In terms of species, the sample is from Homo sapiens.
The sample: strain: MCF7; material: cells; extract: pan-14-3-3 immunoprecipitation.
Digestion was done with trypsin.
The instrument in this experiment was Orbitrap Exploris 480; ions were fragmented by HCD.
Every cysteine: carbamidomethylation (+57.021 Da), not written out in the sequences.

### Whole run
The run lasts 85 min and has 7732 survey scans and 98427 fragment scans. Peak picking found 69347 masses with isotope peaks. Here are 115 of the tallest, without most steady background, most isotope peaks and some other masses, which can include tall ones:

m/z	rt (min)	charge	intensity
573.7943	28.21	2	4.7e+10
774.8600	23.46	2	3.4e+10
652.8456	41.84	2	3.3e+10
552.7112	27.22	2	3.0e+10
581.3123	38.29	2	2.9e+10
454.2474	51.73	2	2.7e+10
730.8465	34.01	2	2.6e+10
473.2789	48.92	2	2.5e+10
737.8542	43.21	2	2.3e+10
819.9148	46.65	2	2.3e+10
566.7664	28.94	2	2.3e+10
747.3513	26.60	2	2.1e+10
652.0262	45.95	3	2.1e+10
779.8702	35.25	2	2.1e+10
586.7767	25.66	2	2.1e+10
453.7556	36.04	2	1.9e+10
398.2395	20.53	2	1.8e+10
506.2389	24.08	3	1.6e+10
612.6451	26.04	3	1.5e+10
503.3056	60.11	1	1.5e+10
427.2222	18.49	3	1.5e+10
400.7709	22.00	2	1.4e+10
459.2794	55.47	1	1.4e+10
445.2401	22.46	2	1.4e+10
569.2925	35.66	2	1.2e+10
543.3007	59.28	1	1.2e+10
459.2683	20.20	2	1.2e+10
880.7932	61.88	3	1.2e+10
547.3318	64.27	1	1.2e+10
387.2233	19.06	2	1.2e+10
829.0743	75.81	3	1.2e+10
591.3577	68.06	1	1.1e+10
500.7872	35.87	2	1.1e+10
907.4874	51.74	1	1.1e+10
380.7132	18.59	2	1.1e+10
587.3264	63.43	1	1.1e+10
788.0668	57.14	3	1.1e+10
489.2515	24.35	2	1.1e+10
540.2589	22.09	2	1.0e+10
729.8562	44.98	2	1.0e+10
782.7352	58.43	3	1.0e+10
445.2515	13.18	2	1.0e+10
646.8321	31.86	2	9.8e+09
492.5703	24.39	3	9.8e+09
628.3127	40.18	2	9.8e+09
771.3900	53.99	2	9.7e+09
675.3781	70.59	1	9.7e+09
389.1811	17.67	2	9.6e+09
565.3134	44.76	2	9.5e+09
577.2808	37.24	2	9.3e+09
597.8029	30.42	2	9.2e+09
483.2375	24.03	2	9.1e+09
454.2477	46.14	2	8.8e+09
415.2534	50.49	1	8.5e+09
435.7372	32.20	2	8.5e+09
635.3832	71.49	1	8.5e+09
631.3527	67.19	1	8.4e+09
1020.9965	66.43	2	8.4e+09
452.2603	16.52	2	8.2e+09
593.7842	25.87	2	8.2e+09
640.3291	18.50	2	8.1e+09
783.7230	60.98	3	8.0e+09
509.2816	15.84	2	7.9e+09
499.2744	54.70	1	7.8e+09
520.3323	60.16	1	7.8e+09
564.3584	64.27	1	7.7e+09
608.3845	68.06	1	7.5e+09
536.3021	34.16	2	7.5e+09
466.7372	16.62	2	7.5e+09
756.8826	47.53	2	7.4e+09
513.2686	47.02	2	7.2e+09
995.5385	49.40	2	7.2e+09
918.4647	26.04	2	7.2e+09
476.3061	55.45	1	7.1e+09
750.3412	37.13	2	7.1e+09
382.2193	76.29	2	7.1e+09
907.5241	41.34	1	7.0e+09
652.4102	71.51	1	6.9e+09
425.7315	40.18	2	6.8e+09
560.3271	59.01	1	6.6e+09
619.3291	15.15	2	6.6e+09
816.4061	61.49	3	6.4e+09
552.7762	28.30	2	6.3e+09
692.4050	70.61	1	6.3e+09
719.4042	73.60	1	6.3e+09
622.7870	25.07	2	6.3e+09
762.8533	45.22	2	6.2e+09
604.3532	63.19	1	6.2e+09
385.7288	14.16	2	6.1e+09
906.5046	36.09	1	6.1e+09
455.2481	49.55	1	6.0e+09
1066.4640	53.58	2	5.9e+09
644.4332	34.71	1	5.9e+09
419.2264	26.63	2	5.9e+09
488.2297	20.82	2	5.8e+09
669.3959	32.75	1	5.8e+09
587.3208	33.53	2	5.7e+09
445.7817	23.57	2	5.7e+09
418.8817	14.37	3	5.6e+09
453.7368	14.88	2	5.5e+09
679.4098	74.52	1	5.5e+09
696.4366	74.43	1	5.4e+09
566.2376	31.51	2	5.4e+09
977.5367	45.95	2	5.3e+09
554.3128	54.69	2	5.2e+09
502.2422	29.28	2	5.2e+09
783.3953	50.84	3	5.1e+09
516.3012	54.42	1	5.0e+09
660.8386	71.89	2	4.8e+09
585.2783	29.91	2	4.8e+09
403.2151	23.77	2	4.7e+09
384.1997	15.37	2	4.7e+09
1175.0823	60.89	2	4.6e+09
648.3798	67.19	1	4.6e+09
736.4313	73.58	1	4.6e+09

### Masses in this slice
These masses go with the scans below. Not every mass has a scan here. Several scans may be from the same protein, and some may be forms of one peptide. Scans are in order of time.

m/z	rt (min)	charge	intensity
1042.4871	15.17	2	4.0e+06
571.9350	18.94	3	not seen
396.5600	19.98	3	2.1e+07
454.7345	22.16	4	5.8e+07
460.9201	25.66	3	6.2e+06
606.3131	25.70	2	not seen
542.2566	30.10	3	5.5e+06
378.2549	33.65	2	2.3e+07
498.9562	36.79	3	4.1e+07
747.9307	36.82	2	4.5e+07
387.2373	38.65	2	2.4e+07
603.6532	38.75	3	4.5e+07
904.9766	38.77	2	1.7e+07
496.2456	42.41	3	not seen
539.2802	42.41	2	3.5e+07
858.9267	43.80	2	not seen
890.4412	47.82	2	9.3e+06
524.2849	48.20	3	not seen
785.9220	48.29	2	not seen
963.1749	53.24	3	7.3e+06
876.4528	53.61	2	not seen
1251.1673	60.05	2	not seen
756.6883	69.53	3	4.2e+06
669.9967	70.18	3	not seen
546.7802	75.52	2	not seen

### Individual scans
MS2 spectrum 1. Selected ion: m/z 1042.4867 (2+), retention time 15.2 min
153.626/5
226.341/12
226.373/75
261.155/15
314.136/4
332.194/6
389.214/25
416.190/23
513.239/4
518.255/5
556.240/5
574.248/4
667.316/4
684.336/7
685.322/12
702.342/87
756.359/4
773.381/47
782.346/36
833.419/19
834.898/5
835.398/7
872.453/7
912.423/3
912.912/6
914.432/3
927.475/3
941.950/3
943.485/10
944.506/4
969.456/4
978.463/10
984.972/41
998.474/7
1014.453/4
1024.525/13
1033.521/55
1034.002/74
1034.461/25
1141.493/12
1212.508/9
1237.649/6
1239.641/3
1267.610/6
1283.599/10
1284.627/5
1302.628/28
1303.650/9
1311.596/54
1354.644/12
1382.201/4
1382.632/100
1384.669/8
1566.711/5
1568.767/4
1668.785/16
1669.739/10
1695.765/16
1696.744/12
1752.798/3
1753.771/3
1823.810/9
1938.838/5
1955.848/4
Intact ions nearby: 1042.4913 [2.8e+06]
Fragment annotation: 261.155 -> y2 | 332.194 -> y3 | 389.214 -> y4 | 518.255 -> y5 | 702.342 -> y7 | 773.381 -> y8 | 872.453 -> y9 | 943.485 -> y10 | 1302.628 -> y14 | 1668.785 -> y18 | 834.898 -> y18 2+ | 984.972 -> y21 2+ | 416.190 -> b4 | 513.239 -> b5 | 667.316 -> b7 | 782.346 -> b8 | 1141.493 -> b12 | 1212.508 -> b13 | 1311.596 -> b14 | 1382.632 -> b15 | 1566.711 -> b17 | 1695.765 -> b18 | 1752.798 -> b19 | 1823.810 -> b20 | 912.423 -> b20 2+ | 684.336 -> y7-H2O | 685.322 -> y7-NH3 | 756.359 -> y8-NH3 | 1284.627 -> y14-H2O | 1283.599 -> a14 | 1354.644 -> a15 | 314.136 -> PSE internal | 556.240 -> PSEGAN internal | 835.398 -> y18 2+ isotope
Candidate peptides:
  DSGRPPGDSSGQAVAPSEGANK (99%)

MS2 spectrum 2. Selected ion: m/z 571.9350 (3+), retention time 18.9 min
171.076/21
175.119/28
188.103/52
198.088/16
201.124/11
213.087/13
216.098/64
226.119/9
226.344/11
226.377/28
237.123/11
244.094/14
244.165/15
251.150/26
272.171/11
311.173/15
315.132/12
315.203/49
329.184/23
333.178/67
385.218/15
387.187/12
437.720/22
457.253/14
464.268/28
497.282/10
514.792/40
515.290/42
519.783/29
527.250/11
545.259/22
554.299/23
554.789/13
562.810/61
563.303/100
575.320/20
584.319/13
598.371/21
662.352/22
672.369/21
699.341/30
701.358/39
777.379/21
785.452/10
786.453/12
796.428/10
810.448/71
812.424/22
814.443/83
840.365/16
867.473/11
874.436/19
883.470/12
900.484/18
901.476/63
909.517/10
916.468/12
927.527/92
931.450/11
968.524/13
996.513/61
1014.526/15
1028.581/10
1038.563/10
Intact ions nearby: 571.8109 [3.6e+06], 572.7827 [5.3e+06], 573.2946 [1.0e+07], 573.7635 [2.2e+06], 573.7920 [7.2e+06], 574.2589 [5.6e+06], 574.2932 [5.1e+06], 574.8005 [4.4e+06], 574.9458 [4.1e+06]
Fragment annotation: 315.203 -> y3 | 575.320 -> y5 | 662.352 -> y6 | 777.379 -> y7 | 874.436 -> y8 | 437.720 -> y8 2+ | 931.450 -> y9 | 251.150 -> b2 | 840.365 -> b8 | 201.124 -> y2-NH3
Candidate peptides:
  LHPCTSSGPDSPYPAK (90%)

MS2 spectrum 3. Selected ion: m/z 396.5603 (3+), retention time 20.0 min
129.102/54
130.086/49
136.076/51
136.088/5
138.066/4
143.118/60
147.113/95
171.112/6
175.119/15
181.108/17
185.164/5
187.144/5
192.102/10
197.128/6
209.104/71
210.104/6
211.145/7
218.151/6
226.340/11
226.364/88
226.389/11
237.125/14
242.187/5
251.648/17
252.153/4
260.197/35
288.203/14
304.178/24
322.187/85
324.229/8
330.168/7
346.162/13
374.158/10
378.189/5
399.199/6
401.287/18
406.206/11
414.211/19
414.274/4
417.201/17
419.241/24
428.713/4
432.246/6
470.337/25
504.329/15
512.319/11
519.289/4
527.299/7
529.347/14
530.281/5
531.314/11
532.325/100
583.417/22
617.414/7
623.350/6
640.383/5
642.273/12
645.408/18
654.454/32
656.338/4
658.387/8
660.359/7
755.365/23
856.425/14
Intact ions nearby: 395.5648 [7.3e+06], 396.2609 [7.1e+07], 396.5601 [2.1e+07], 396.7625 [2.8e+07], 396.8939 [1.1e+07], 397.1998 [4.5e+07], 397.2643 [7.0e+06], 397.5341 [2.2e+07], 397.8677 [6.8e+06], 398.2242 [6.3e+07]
Fragment annotation: 175.119 -> y1 | 288.203 -> y2 | 401.287 -> y3 | 529.347 -> y4 | 658.387 -> y5 | 209.104 -> b2 | 346.162 -> b3 | 417.201 -> b4 | 530.281 -> b5 | 330.168 -> b6 2+ | 512.319 -> y4-NH3 | 640.383 -> y5-H2O | 181.108 -> a2
Candidate peptides:
  AHHALEQLIR (99%)
Probable co-eluting peptide: HAIPIIK (2+), giving 147.113 -> y1 | 260.197 -> y2 | 322.187 -> b3 | 419.241 -> b4 | 470.337 -> y4 | 532.325 -> b5 | 583.417 -> y5 | 645.408 -> b6 | 654.454 -> y6

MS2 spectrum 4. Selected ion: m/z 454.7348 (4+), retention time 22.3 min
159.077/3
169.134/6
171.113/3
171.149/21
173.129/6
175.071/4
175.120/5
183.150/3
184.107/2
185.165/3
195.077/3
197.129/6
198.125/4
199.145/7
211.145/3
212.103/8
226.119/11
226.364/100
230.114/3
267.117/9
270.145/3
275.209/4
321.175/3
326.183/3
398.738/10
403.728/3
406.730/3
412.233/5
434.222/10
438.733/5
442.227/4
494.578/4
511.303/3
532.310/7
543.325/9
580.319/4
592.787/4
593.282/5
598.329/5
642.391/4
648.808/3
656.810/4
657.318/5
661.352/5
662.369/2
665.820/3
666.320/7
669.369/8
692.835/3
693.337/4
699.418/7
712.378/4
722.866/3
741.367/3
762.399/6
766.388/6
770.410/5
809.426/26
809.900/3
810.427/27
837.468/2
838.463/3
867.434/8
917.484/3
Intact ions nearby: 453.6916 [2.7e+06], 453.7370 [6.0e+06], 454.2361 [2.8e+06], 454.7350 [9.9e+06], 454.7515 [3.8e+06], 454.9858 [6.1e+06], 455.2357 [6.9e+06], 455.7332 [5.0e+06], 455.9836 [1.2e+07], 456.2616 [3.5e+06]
Fragment annotation: 175.120 -> y1 | 592.787 -> b11 2+ | 692.835 -> b13 2+ | 270.145 -> b3-H2O | 693.337 -> b13 2+ isotope
Candidate peptides:
  VSTIFSSSSCKLSGLSR (60%)
Probable co-eluting peptide: LPQPSDQHFTSAVHQK (4+), giving 211.145 -> b2 | 412.233 -> y3 | 511.303 -> y4 | 669.369 -> y6 | 770.410 -> y7 | 917.484 -> y8

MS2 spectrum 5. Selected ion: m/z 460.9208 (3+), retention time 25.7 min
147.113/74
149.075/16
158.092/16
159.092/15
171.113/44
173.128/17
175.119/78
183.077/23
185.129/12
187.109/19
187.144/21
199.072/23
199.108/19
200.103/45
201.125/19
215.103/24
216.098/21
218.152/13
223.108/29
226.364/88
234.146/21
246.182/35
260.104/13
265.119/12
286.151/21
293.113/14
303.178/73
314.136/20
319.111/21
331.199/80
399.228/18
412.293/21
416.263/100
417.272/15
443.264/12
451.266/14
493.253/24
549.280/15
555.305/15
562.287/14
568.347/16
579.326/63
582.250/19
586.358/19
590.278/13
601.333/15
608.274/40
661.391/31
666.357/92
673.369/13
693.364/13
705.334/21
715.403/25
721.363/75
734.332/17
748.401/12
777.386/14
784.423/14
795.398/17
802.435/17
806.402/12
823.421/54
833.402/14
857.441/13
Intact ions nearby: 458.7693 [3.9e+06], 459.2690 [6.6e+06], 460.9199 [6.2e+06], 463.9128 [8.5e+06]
Fragment annotation: 175.119 -> y1 | 303.178 -> y2 | 416.263 -> y3 | 579.326 -> y4 | 666.357 -> y5 | 795.398 -> y6 | 412.293 -> b4 | 586.358 -> b6 | 715.403 -> b7 | 802.435 -> b8 | 158.092 -> y1-NH3 | 286.151 -> y2-NH3 | 777.386 -> y6-H2O | 568.347 -> b6-H2O | 784.423 -> b8-H2O
Candidate peptides:
  KALVSSESYLQR (99%)

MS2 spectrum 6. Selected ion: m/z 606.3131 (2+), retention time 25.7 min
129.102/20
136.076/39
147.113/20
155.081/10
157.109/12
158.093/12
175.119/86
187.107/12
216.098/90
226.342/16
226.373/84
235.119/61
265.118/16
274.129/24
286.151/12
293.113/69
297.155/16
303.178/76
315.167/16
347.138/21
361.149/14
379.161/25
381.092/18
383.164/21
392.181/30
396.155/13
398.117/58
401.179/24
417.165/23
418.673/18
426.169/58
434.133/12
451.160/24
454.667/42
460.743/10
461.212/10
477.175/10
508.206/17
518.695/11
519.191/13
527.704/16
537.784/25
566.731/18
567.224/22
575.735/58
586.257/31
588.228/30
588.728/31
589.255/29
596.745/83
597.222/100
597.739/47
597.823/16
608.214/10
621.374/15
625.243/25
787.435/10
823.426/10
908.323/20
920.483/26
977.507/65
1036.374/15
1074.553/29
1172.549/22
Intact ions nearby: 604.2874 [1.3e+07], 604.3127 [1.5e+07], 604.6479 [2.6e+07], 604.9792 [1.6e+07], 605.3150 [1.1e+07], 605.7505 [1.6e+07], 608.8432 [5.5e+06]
Fragment annotation: 175.119 -> y1 | 621.374 -> y5 | 823.426 -> y7 | 920.483 -> y8 | 460.743 -> y8 2+ | 977.507 -> y9 | 1074.553 -> y10 | 537.784 -> y10 2+ | 235.119 -> b2 | 157.109 -> y1-H2O | 158.093 -> y1-NH3 | 274.129 -> b3-H2O
Candidate peptides:
  HPGPSDTVVFR (99%)

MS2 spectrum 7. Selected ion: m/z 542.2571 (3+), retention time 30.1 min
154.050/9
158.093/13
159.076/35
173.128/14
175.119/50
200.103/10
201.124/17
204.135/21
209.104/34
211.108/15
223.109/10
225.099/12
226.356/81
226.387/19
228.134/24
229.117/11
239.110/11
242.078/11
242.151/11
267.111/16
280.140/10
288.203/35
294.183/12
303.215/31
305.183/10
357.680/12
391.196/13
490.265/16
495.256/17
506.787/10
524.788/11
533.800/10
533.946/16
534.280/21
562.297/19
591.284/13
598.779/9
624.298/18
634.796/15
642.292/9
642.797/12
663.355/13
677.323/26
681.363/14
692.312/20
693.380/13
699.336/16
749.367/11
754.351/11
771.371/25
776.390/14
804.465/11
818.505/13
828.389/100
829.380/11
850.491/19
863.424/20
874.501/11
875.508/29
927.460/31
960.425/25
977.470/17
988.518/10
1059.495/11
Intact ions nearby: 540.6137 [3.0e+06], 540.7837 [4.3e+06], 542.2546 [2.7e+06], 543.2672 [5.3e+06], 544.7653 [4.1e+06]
Fragment annotation: 175.119 -> y1 | 303.215 -> y2 | 562.297 -> y5 | 677.323 -> y6 | 776.390 -> y7 | 863.424 -> y8 | 977.470 -> y9 | 591.284 -> y11 2+ | 634.796 -> y12 2+ | 692.312 -> y13 2+ | 242.151 -> b3 | 158.093 -> y1-NH3
Candidate peptides:
  GALDSGFNSVDSGDKR (99%)

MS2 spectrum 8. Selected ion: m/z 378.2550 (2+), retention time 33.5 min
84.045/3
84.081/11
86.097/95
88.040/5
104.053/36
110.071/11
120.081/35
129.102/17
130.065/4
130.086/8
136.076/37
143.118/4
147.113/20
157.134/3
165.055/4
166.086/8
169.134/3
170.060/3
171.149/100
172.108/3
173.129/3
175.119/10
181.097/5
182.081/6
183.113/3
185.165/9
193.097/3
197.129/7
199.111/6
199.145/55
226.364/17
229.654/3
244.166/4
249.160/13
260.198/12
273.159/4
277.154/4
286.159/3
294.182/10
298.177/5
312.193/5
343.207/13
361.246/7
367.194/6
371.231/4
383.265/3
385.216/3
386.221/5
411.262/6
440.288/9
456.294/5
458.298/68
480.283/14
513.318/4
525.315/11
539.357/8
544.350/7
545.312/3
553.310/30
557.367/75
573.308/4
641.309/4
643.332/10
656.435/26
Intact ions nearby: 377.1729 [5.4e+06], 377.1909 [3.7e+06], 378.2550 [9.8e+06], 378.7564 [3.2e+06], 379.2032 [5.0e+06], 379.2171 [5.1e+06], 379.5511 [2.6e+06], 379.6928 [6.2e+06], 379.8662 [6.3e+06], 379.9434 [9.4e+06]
Fragment annotation: 147.113 -> y1 | 260.198 -> y2 | 361.246 -> y3 | 458.298 -> y4 | 229.654 -> y4 2+ | 557.367 -> y5 | 656.435 -> y6 | 199.145 -> b2 | 129.102 -> y1-H2O | 130.086 -> y1-NH3 | 440.288 -> y4-H2O | 539.357 -> y5-H2O | 171.149 -> a2 | 169.134 -> VP-CO internal | 197.129 -> VP internal | 294.182 -> PTL-H2O internal | 298.177 -> VPT internal | 312.193 -> PTL internal | 411.262 -> VPTL internal | 84.081 -> imm(K-NH3) | 86.097 -> imm(L/I)
Candidate peptides:
  VVVPTLK (99%)

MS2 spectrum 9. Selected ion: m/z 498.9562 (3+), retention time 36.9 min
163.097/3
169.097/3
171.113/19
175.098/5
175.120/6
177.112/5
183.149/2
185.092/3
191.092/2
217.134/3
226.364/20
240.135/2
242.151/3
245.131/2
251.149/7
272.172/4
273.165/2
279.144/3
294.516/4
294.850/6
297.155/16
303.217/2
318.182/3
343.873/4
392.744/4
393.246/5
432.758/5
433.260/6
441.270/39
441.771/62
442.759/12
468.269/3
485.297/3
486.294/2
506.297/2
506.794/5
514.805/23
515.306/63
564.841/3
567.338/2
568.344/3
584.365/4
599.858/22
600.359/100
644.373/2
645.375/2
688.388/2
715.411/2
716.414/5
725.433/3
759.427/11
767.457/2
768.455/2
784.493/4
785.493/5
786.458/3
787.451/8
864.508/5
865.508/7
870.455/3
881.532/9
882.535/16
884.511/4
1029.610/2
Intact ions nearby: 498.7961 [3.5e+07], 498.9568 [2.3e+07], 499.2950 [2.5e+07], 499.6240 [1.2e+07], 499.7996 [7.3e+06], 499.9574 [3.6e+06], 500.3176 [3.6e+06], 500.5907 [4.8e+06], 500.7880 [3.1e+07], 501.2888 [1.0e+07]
Fragment annotation: 175.120 -> y1 | 272.172 -> y2 | 485.297 -> y4 | 584.365 -> y5 | 392.744 -> y7 2+ | 881.532 -> y8 | 441.270 -> y8 2+ | 514.805 -> y9 2+ | 599.858 -> y11 2+ | 169.097 -> b2 | 297.155 -> b3 | 468.269 -> y4-NH3 | 567.338 -> y5-NH3 | 767.457 -> y7-NH3 | 864.508 -> y8-NH3 | 432.758 -> y8-NH3 2+ | 506.297 -> y9-NH3 2+ | 279.144 -> b3-H2O | 318.182 -> AVF internal
Candidate peptides:
  APQAVFPSIVGRPR (99%)

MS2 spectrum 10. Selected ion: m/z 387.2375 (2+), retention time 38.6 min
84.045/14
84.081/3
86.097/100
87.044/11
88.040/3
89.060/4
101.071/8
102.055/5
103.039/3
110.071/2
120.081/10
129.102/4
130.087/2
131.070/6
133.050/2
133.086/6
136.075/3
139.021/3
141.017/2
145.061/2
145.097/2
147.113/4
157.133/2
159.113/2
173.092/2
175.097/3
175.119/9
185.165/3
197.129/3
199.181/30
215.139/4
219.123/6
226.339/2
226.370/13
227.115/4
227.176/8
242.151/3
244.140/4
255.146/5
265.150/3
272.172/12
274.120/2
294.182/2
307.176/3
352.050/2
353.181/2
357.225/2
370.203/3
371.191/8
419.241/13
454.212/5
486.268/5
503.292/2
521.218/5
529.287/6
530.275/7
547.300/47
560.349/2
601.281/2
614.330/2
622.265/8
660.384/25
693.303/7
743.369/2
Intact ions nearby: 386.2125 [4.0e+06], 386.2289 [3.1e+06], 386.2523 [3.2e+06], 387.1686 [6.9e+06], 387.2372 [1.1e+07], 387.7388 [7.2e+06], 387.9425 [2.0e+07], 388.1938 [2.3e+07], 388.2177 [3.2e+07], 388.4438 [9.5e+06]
Fragment annotation: no assignments
Candidate peptides: no peptide assigned

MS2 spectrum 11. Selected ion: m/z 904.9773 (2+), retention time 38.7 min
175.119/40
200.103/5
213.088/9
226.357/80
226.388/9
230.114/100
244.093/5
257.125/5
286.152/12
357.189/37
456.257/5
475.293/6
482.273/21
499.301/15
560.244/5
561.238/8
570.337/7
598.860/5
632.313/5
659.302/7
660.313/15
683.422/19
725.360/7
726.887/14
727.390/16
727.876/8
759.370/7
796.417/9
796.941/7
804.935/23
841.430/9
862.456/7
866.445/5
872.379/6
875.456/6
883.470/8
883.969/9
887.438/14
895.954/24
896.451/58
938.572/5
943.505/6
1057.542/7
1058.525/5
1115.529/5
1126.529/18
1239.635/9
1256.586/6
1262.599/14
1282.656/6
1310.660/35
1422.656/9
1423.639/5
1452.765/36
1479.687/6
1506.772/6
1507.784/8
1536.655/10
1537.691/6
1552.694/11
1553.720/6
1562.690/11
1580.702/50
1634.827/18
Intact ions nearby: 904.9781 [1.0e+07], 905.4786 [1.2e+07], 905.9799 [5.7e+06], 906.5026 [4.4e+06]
Fragment annotation: 175.119 -> y1 | 499.301 -> y4 | 570.337 -> y5 | 683.422 -> y6 | 943.505 -> y8 | 1057.542 -> y9 | 1452.765 -> y13 | 726.887 -> y13 2+ | 804.935 -> y14 2+ | 357.189 -> b3 | 866.445 -> b8 | 1126.529 -> b10 | 1310.660 -> b12 | 1506.772 -> b14 | 1634.827 -> b15 | 286.152 -> y2-NH3 | 482.273 -> y4-NH3 | 796.417 -> y14-NH3 2+ | 1282.656 -> a12 | 896.451 -> p-NH3 2+ | 727.390 -> y13 2+ isotope | 1507.784 -> b14 isotope
Candidate peptides:
  AERPGLQNMELAPVQR (99%)

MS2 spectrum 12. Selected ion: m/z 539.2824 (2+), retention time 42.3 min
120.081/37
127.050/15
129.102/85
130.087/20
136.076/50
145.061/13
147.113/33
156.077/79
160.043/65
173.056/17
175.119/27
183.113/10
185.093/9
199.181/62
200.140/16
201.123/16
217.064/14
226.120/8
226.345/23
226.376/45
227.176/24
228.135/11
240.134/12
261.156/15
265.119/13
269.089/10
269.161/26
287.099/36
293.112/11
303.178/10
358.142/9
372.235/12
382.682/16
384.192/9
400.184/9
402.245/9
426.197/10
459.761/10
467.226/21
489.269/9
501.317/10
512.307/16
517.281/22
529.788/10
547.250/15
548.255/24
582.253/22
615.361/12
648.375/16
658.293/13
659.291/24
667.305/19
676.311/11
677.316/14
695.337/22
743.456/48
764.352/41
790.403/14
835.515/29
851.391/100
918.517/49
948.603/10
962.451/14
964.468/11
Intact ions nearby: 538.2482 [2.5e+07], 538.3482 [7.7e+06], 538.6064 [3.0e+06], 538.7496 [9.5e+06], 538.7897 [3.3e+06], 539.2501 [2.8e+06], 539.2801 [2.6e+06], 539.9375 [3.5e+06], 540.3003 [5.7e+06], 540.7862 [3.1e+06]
Fragment annotation: 175.119 -> y1 | 667.305 -> y5 | 764.352 -> y6 | 382.682 -> y6 2+ | 851.391 -> y7 | 426.197 -> y7 2+ | 964.468 -> y8 | 227.176 -> b2 | 199.181 -> a2 | 120.081 -> imm(F)
Candidate peptides:
  LISPSEFER (99%)

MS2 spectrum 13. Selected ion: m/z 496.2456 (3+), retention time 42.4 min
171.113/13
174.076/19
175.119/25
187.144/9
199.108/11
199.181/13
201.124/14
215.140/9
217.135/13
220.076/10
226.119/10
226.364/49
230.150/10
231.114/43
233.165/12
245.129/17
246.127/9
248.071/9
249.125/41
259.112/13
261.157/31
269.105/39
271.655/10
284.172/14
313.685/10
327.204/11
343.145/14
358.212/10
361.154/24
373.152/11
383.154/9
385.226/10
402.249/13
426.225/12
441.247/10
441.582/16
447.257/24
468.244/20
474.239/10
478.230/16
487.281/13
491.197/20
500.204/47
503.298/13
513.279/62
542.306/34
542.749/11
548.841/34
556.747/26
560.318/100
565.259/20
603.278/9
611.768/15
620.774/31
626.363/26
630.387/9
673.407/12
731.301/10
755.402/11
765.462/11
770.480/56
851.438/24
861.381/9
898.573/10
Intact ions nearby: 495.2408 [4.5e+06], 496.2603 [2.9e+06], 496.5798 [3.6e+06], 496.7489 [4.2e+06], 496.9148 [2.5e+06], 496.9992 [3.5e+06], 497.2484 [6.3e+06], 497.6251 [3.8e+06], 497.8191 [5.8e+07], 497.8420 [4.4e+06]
Fragment annotation: 284.172 -> y2 | 385.226 -> y3 | 513.279 -> y5 | 626.363 -> y6 | 313.685 -> y6 2+ | 755.402 -> y7 | 248.071 -> b2 | 361.154 -> b3 | 474.239 -> b4 | 603.278 -> b5 | 343.145 -> b3-H2O | 220.076 -> a2
Candidate peptides:
  CSLLEEELGATHK (99%)

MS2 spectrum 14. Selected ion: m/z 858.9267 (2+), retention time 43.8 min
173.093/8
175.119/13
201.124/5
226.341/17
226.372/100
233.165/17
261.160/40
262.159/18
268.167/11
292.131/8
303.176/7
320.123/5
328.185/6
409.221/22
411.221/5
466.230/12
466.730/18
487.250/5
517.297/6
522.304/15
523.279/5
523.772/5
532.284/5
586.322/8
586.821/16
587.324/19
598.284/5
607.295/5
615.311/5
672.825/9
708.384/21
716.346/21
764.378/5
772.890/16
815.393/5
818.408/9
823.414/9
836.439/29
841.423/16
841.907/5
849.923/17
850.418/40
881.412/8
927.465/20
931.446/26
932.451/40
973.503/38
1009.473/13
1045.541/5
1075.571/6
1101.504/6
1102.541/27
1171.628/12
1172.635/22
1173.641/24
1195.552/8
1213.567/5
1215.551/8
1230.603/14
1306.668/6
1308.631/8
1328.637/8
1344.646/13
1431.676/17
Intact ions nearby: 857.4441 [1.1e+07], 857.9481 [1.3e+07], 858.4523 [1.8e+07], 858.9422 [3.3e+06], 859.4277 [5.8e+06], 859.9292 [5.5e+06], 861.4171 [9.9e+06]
Fragment annotation: 175.119 -> y1 | 409.221 -> y3 | 522.304 -> y4 | 708.384 -> y5 | 836.439 -> y6 | 973.503 -> y7 | 1102.541 -> y8 | 1230.603 -> y9 | 1344.646 -> y10 | 672.825 -> y10 2+ | 1431.676 -> y11 | 716.346 -> y11 2+ | 772.890 -> y12 2+ | 823.414 -> y13 2+ | 173.093 -> b2 | 487.250 -> b5 | 615.311 -> b6 | 881.412 -> b8 | 1009.473 -> b9 | 1195.552 -> b10 | 598.284 -> b10 2+ | 1308.631 -> b11 | 1213.567 -> y9-NH3 | 607.295 -> y9-NH3 2+ | 764.378 -> y12-NH3 2+ | 268.167 -> b3-H2O | 849.923 -> p-H2O 2+ | 850.418 -> p-NH3 2+ | 201.124 -> LS internal | 233.165 -> LF-CO internal | 261.160 -> LF internal
Candidate peptides:
  ATLSNQEHQWLFSR (99%)

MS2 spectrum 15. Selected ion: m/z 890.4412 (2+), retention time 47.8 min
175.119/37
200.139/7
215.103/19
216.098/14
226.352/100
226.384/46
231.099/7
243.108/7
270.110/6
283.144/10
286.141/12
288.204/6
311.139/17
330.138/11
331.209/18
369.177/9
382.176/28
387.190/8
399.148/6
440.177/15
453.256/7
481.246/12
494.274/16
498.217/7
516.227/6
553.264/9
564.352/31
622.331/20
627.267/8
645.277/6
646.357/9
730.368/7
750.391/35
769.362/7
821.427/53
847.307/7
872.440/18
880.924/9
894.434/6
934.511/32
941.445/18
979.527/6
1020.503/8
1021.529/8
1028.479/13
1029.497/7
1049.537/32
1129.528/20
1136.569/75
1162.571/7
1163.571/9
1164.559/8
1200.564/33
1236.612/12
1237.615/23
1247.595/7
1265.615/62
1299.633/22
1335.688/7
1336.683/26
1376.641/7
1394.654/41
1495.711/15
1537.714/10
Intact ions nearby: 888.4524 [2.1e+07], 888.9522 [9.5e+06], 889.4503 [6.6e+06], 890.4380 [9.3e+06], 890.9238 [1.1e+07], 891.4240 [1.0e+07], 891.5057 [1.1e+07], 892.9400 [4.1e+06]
Fragment annotation: 941.445 -> y8 | 1028.479 -> y9 | 1129.528 -> y10 | 1200.564 -> y11 | 1299.633 -> y12 | 311.139 -> b2 | 382.176 -> b3 | 481.246 -> b4 | 283.144 -> a2
Candidate peptides:
  FYAVVATSPASWESHK (90%)
Probable co-eluting peptide: VDATEESDLAQQYGVR (2+), giving 175.119 -> y1 | 215.103 -> b2 | 286.141 -> b3 | 331.209 -> y3 | 387.190 -> b4 | 494.274 -> y4 | 516.227 -> b5 | 622.331 -> y5 | 645.277 -> b6 | 750.391 -> y6 | 821.427 -> y7 | 934.511 -> y8 | 1049.537 -> y9 | 1136.569 -> y10 | 1265.615 -> y11 | 1394.654 -> y12 | 1495.711 -> y13

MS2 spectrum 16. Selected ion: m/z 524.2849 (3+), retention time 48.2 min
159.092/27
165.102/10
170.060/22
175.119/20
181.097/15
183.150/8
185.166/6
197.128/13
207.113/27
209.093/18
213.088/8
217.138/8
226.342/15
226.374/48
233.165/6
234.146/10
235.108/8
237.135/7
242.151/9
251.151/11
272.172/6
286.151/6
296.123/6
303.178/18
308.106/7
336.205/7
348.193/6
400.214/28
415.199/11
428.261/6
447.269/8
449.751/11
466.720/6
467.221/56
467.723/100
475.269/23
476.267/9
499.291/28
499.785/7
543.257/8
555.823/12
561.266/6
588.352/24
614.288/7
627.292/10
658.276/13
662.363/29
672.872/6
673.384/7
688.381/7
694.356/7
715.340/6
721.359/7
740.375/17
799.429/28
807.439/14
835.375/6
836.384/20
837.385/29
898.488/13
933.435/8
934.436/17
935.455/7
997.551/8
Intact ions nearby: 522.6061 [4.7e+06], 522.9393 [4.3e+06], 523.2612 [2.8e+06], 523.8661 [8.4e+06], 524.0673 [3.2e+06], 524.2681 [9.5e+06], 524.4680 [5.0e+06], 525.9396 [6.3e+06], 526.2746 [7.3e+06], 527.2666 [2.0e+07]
Fragment annotation: 175.119 -> y1 | 428.261 -> y4 | 499.291 -> y5 | 662.363 -> y6 | 799.429 -> y7 | 400.214 -> y7 2+ | 898.488 -> y8 | 449.751 -> y8 2+ | 997.551 -> y9 | 555.823 -> y10 2+ | 672.872 -> y12 2+ | 209.093 -> b2-H2O | 296.123 -> b3-H2O | 336.205 -> VVH internal | 348.193 -> SFI internal
Candidate peptides:
  EPSFIVVHYAGPVR (99%)

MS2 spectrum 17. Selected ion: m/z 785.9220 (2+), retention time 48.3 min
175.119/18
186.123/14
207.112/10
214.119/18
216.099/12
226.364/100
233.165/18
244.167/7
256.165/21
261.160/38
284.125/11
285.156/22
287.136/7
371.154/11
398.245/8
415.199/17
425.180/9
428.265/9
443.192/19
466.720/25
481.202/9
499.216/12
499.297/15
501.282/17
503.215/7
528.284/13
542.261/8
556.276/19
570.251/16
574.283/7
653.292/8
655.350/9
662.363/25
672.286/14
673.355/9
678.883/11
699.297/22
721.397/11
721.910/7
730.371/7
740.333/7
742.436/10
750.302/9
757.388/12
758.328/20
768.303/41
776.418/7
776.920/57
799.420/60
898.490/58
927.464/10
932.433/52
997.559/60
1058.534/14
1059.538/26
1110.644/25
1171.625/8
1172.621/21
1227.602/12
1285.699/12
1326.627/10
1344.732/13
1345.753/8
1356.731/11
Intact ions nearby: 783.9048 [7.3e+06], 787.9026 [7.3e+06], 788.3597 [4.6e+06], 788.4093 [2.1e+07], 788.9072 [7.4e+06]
Same neutral mass as scan 16, at another charge and at about the same time. Recurring here: scan 16's y1, y4, y5, y6, y7, y8 and y9.
Fragment annotation: 175.119 -> y1 | 428.265 -> y4 | 499.297 -> y5 | 662.363 -> y6 | 799.420 -> y7 | 898.490 -> y8 | 997.559 -> y9 | 1110.644 -> y10 | 1344.732 -> y12 | 721.397 -> y13 2+ | 574.283 -> b5 | 673.355 -> b6 | 443.192 -> b4-H2O | 556.276 -> b5-H2O | 655.350 -> b6-H2O | 776.920 -> p-H2O 2+
Candidate peptides:
  EPSFIVVHYAGPVR (99%)

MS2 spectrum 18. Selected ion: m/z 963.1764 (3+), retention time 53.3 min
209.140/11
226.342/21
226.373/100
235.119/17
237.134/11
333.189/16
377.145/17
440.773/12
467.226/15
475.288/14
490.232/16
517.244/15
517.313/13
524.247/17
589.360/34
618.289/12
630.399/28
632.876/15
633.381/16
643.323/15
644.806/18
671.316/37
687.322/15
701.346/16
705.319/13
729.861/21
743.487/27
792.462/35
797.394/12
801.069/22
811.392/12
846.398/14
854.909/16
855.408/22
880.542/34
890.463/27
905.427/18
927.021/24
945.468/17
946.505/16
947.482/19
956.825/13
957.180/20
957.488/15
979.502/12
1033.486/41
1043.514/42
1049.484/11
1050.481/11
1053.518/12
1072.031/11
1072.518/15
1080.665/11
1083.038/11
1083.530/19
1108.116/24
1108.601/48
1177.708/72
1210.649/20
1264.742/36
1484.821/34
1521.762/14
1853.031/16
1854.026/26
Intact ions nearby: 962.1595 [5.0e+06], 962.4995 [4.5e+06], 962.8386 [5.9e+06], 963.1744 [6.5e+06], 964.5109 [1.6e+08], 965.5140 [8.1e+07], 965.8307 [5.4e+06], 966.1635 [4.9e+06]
Fragment annotation: no assignments
Candidate peptides: not identified

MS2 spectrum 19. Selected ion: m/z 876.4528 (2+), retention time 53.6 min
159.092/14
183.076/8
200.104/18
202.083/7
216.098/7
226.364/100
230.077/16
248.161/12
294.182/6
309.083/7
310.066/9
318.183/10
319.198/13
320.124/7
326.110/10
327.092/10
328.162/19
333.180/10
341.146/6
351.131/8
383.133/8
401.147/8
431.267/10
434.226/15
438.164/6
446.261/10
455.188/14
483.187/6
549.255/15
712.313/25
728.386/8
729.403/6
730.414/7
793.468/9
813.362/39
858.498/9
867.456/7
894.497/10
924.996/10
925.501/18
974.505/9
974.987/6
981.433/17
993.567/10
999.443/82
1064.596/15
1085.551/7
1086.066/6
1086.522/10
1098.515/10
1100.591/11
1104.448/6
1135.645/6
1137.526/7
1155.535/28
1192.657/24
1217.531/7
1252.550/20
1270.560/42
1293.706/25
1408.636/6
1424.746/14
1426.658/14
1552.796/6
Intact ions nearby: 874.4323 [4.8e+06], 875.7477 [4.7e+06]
Fragment annotation: 894.497 -> y7 | 993.567 -> y8 | 1064.596 -> y9 | 1135.645 -> y10 | 1192.657 -> y11 | 1293.706 -> y12 | 1424.746 -> y13 | 1552.796 -> y14 | 200.104 -> b2 | 328.162 -> b3 | 183.076 -> b2-NH3 | 867.456 -> p-H2O 2+
Candidate peptides:
  AQQMTGAAVQTYLLEK (99%)

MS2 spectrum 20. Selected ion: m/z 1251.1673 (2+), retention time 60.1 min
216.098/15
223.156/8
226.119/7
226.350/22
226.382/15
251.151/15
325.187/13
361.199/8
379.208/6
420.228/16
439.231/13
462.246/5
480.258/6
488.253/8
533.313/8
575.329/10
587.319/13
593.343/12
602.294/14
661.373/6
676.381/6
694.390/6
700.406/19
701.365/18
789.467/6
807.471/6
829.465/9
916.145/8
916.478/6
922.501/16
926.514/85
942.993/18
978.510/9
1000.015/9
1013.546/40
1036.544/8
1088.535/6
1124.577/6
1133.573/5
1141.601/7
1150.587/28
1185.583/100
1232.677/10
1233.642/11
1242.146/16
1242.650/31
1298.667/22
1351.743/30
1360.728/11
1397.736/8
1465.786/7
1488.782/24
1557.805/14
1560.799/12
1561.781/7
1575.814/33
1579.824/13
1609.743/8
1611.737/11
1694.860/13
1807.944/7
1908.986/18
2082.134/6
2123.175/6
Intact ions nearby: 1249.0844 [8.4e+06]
Fragment annotation: 420.228 -> y3 | 533.313 -> y4 | 661.373 -> y5 | 829.465 -> y7 | 926.514 -> y8 | 1013.546 -> y9 | 1141.601 -> y10 | 1351.743 -> y12 | 676.381 -> y12 2+ | 1465.786 -> y13 | 1579.824 -> y14 | 1694.860 -> y15 | 1807.944 -> y16 | 1908.986 -> y17 | 251.151 -> b2 | 379.208 -> b3 | 480.258 -> b4 | 593.343 -> b5 | 694.390 -> b6 | 807.471 -> b7 | 922.501 -> b8 | 1036.544 -> b9 | 1150.587 -> b10 | 1360.728 -> b12 | 1488.782 -> b13 | 1575.814 -> b14 | 1124.577 -> y10-NH3 | 361.199 -> b3-H2O | 462.246 -> b4-H2O | 575.329 -> b5-H2O | 789.467 -> b7-H2O | 1133.573 -> b10-NH3 | 1557.805 -> b14-H2O | 223.156 -> a2 | 1242.146 -> p-H2O 2+ | 1242.650 -> p-NH3 2+ | 216.098 -> QS internal | 325.187 -> NPL internal | 439.231 -> NNPL internal
Candidate peptides:
  HLQTITLDNNPLQSPPAQICIK (99%)

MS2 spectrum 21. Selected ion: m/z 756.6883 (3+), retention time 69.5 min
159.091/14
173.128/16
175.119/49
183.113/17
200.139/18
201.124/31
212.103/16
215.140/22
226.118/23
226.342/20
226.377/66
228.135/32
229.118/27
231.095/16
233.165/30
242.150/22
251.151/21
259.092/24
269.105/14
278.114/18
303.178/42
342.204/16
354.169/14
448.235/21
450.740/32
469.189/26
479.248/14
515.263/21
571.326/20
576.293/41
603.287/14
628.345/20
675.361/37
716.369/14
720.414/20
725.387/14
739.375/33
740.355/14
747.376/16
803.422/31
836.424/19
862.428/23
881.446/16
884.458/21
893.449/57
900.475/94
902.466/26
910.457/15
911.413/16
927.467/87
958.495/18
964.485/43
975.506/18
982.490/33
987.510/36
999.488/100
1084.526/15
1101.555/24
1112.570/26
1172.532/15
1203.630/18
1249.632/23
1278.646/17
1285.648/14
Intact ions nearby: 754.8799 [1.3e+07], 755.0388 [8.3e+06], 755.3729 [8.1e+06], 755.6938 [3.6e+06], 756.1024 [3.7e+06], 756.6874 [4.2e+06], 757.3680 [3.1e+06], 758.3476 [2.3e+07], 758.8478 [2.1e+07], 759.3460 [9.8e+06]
Fragment annotation: 175.119 -> y1 | 448.235 -> y3 | 576.293 -> y4 | 675.361 -> y5 | 803.422 -> y6 | 900.475 -> y7 | 450.740 -> y7 2+ | 987.510 -> y8 | 1101.555 -> y9 | 259.092 -> b2 | 1084.526 -> y9-NH3 | 354.169 -> b3-H2O | 469.189 -> b4-H2O | 231.095 -> a2 | 342.204 -> LDL internal
Candidate peptides:
  EELDLLECYNSPQVQCLR with an M+2 precursor (99%)

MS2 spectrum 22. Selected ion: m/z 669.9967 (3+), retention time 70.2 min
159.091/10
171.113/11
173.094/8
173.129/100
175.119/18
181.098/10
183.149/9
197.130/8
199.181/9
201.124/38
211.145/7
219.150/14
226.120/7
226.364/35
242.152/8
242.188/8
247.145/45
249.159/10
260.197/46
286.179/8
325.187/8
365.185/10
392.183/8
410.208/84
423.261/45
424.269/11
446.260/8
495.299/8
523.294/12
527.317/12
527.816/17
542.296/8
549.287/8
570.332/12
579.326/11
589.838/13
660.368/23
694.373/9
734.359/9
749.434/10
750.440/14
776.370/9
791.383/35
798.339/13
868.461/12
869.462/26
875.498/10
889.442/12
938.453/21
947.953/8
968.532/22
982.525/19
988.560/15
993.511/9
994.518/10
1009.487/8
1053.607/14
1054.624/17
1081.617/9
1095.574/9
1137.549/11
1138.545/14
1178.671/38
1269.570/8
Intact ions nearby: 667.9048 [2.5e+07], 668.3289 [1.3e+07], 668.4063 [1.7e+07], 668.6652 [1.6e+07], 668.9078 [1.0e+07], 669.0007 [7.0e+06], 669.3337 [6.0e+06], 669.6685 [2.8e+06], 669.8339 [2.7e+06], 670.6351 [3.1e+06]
Fragment annotation: 175.119 -> y1 | 549.287 -> y4 | 734.359 -> y6 | 791.383 -> y7 | 938.453 -> y8 | 1009.487 -> y9 | 1138.545 -> y10 | 1269.570 -> y11 | 542.296 -> b5 | 869.462 -> b8 | 199.181 -> a2
Candidate peptides:
  ILNSNPVMEAFGNACTLR with an M+1 precursor (90%)

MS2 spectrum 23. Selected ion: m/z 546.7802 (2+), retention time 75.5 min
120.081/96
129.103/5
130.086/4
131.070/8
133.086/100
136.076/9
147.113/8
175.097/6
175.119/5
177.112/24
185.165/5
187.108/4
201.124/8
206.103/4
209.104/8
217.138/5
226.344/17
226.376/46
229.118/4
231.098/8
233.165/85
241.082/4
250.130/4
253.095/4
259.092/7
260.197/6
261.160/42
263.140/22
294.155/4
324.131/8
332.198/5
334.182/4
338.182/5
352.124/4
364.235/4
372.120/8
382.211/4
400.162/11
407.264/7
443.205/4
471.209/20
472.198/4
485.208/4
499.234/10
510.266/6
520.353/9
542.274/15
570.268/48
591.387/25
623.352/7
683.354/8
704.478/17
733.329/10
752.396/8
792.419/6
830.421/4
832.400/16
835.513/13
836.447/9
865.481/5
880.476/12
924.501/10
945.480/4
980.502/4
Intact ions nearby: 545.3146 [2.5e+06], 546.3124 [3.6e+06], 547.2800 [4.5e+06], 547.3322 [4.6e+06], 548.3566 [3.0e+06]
Fragment annotation: 263.140 -> y2 | 733.329 -> y6 | 832.400 -> y7 | 945.480 -> y8 | 261.160 -> b2 | 830.421 -> b7 | 233.165 -> a2 | 324.131 -> DHA internal | 400.162 -> FDH internal | 499.234 -> VFDH internal | 120.081 -> imm(F)
Candidate peptides:
  FLVFDHAPF (80%)

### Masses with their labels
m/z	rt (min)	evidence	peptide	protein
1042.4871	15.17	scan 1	DSGRPPGDSSGQAVAPSEGANK	ARHGEF5
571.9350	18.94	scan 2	LHPCTSSGPDSPYPAK	MYO19
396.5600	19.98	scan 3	AHHALEQLIR	ARHGEF5
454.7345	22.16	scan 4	VSTIFSSSSCKLSGLSR (uncertain)	-
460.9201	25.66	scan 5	KALVSSESYLQR	ARHGEF5
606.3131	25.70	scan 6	HPGPSDTVVFR	ARHGEF5
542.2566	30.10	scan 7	GALDSGFNSVDSGDKR	LRCH3
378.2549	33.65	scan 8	VVVPTLK	ARHGEF5
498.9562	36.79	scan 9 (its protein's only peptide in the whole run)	APQAVFPSIVGRPR	POTEKP (rests on one peptide)
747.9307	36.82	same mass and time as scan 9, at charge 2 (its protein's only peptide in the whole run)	APQAVFPSIVGRPR	POTEKP (rests on one peptide)
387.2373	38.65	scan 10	unknown	-
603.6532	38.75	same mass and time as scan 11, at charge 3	AERPGLQNMELAPVQR	LLGL2
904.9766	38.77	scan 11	AERPGLQNMELAPVQR	LLGL2
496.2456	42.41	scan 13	CSLLEEELGATHK	PPFIA1
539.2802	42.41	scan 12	LISPSEFER	LLGL2 (or a close relative)
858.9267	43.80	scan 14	ATLSNQEHQWLFSR	ARHGEF5
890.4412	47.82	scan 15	FYAVVATSPASWESHK	MYO19
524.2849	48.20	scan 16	EPSFIVVHYAGPVR	MYO19
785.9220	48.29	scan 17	EPSFIVVHYAGPVR	MYO19
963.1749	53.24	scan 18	unknown	-
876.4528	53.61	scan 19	AQQMTGAAVQTYLLEK	MYO19
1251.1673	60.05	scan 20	HLQTITLDNNPLQSPPAQICIK	LRCH3
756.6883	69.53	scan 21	EELDLLECYNSPQVQCLR with an M+2 precursor	ARHGEF5
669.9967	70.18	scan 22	ILNSNPVMEAFGNACTLR with an M+1 precursor	MYO19
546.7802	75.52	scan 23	FLVFDHAPF (uncertain)	ARHGEF5, if the peptide is right

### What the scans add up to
- Scans 1, 3, 5, 6, 8, 14 and 21: 7 peptides of Rho guanine nucleotide exchange factor 5 (ARHGEF5, Q12774). These scans cover residues 748-754, 1010-1031, 1061-1071, 1132-1143, 1208-1221, 1344-1353 and 1502-1519 of its 1597 residues. Scan 23 may belong here too.
- Scans 2, 15, 16, 17, 19 and 22: 5 peptides of Unconventional myosin-XIX (MYO19, Q96H55). These scans cover residues 148-163, 172-189, 207-222, 524-537 and 675-690 of its 970 residues.
- Scans 7 and 20: 2 peptides of DISP complex protein LRCH3 (LRCH3, Q96II8). These scans cover residues 242-263 and 307-322 of its 777 residues.
- Scans 11 and 12: 2 peptides of LLGL scribble cell polarity complex component 2 (LLGL2, Q6P1M3). These scans cover residues 683-698 and 912-920 of its 1020 residues. 1 of the peptides could also come from a close relative.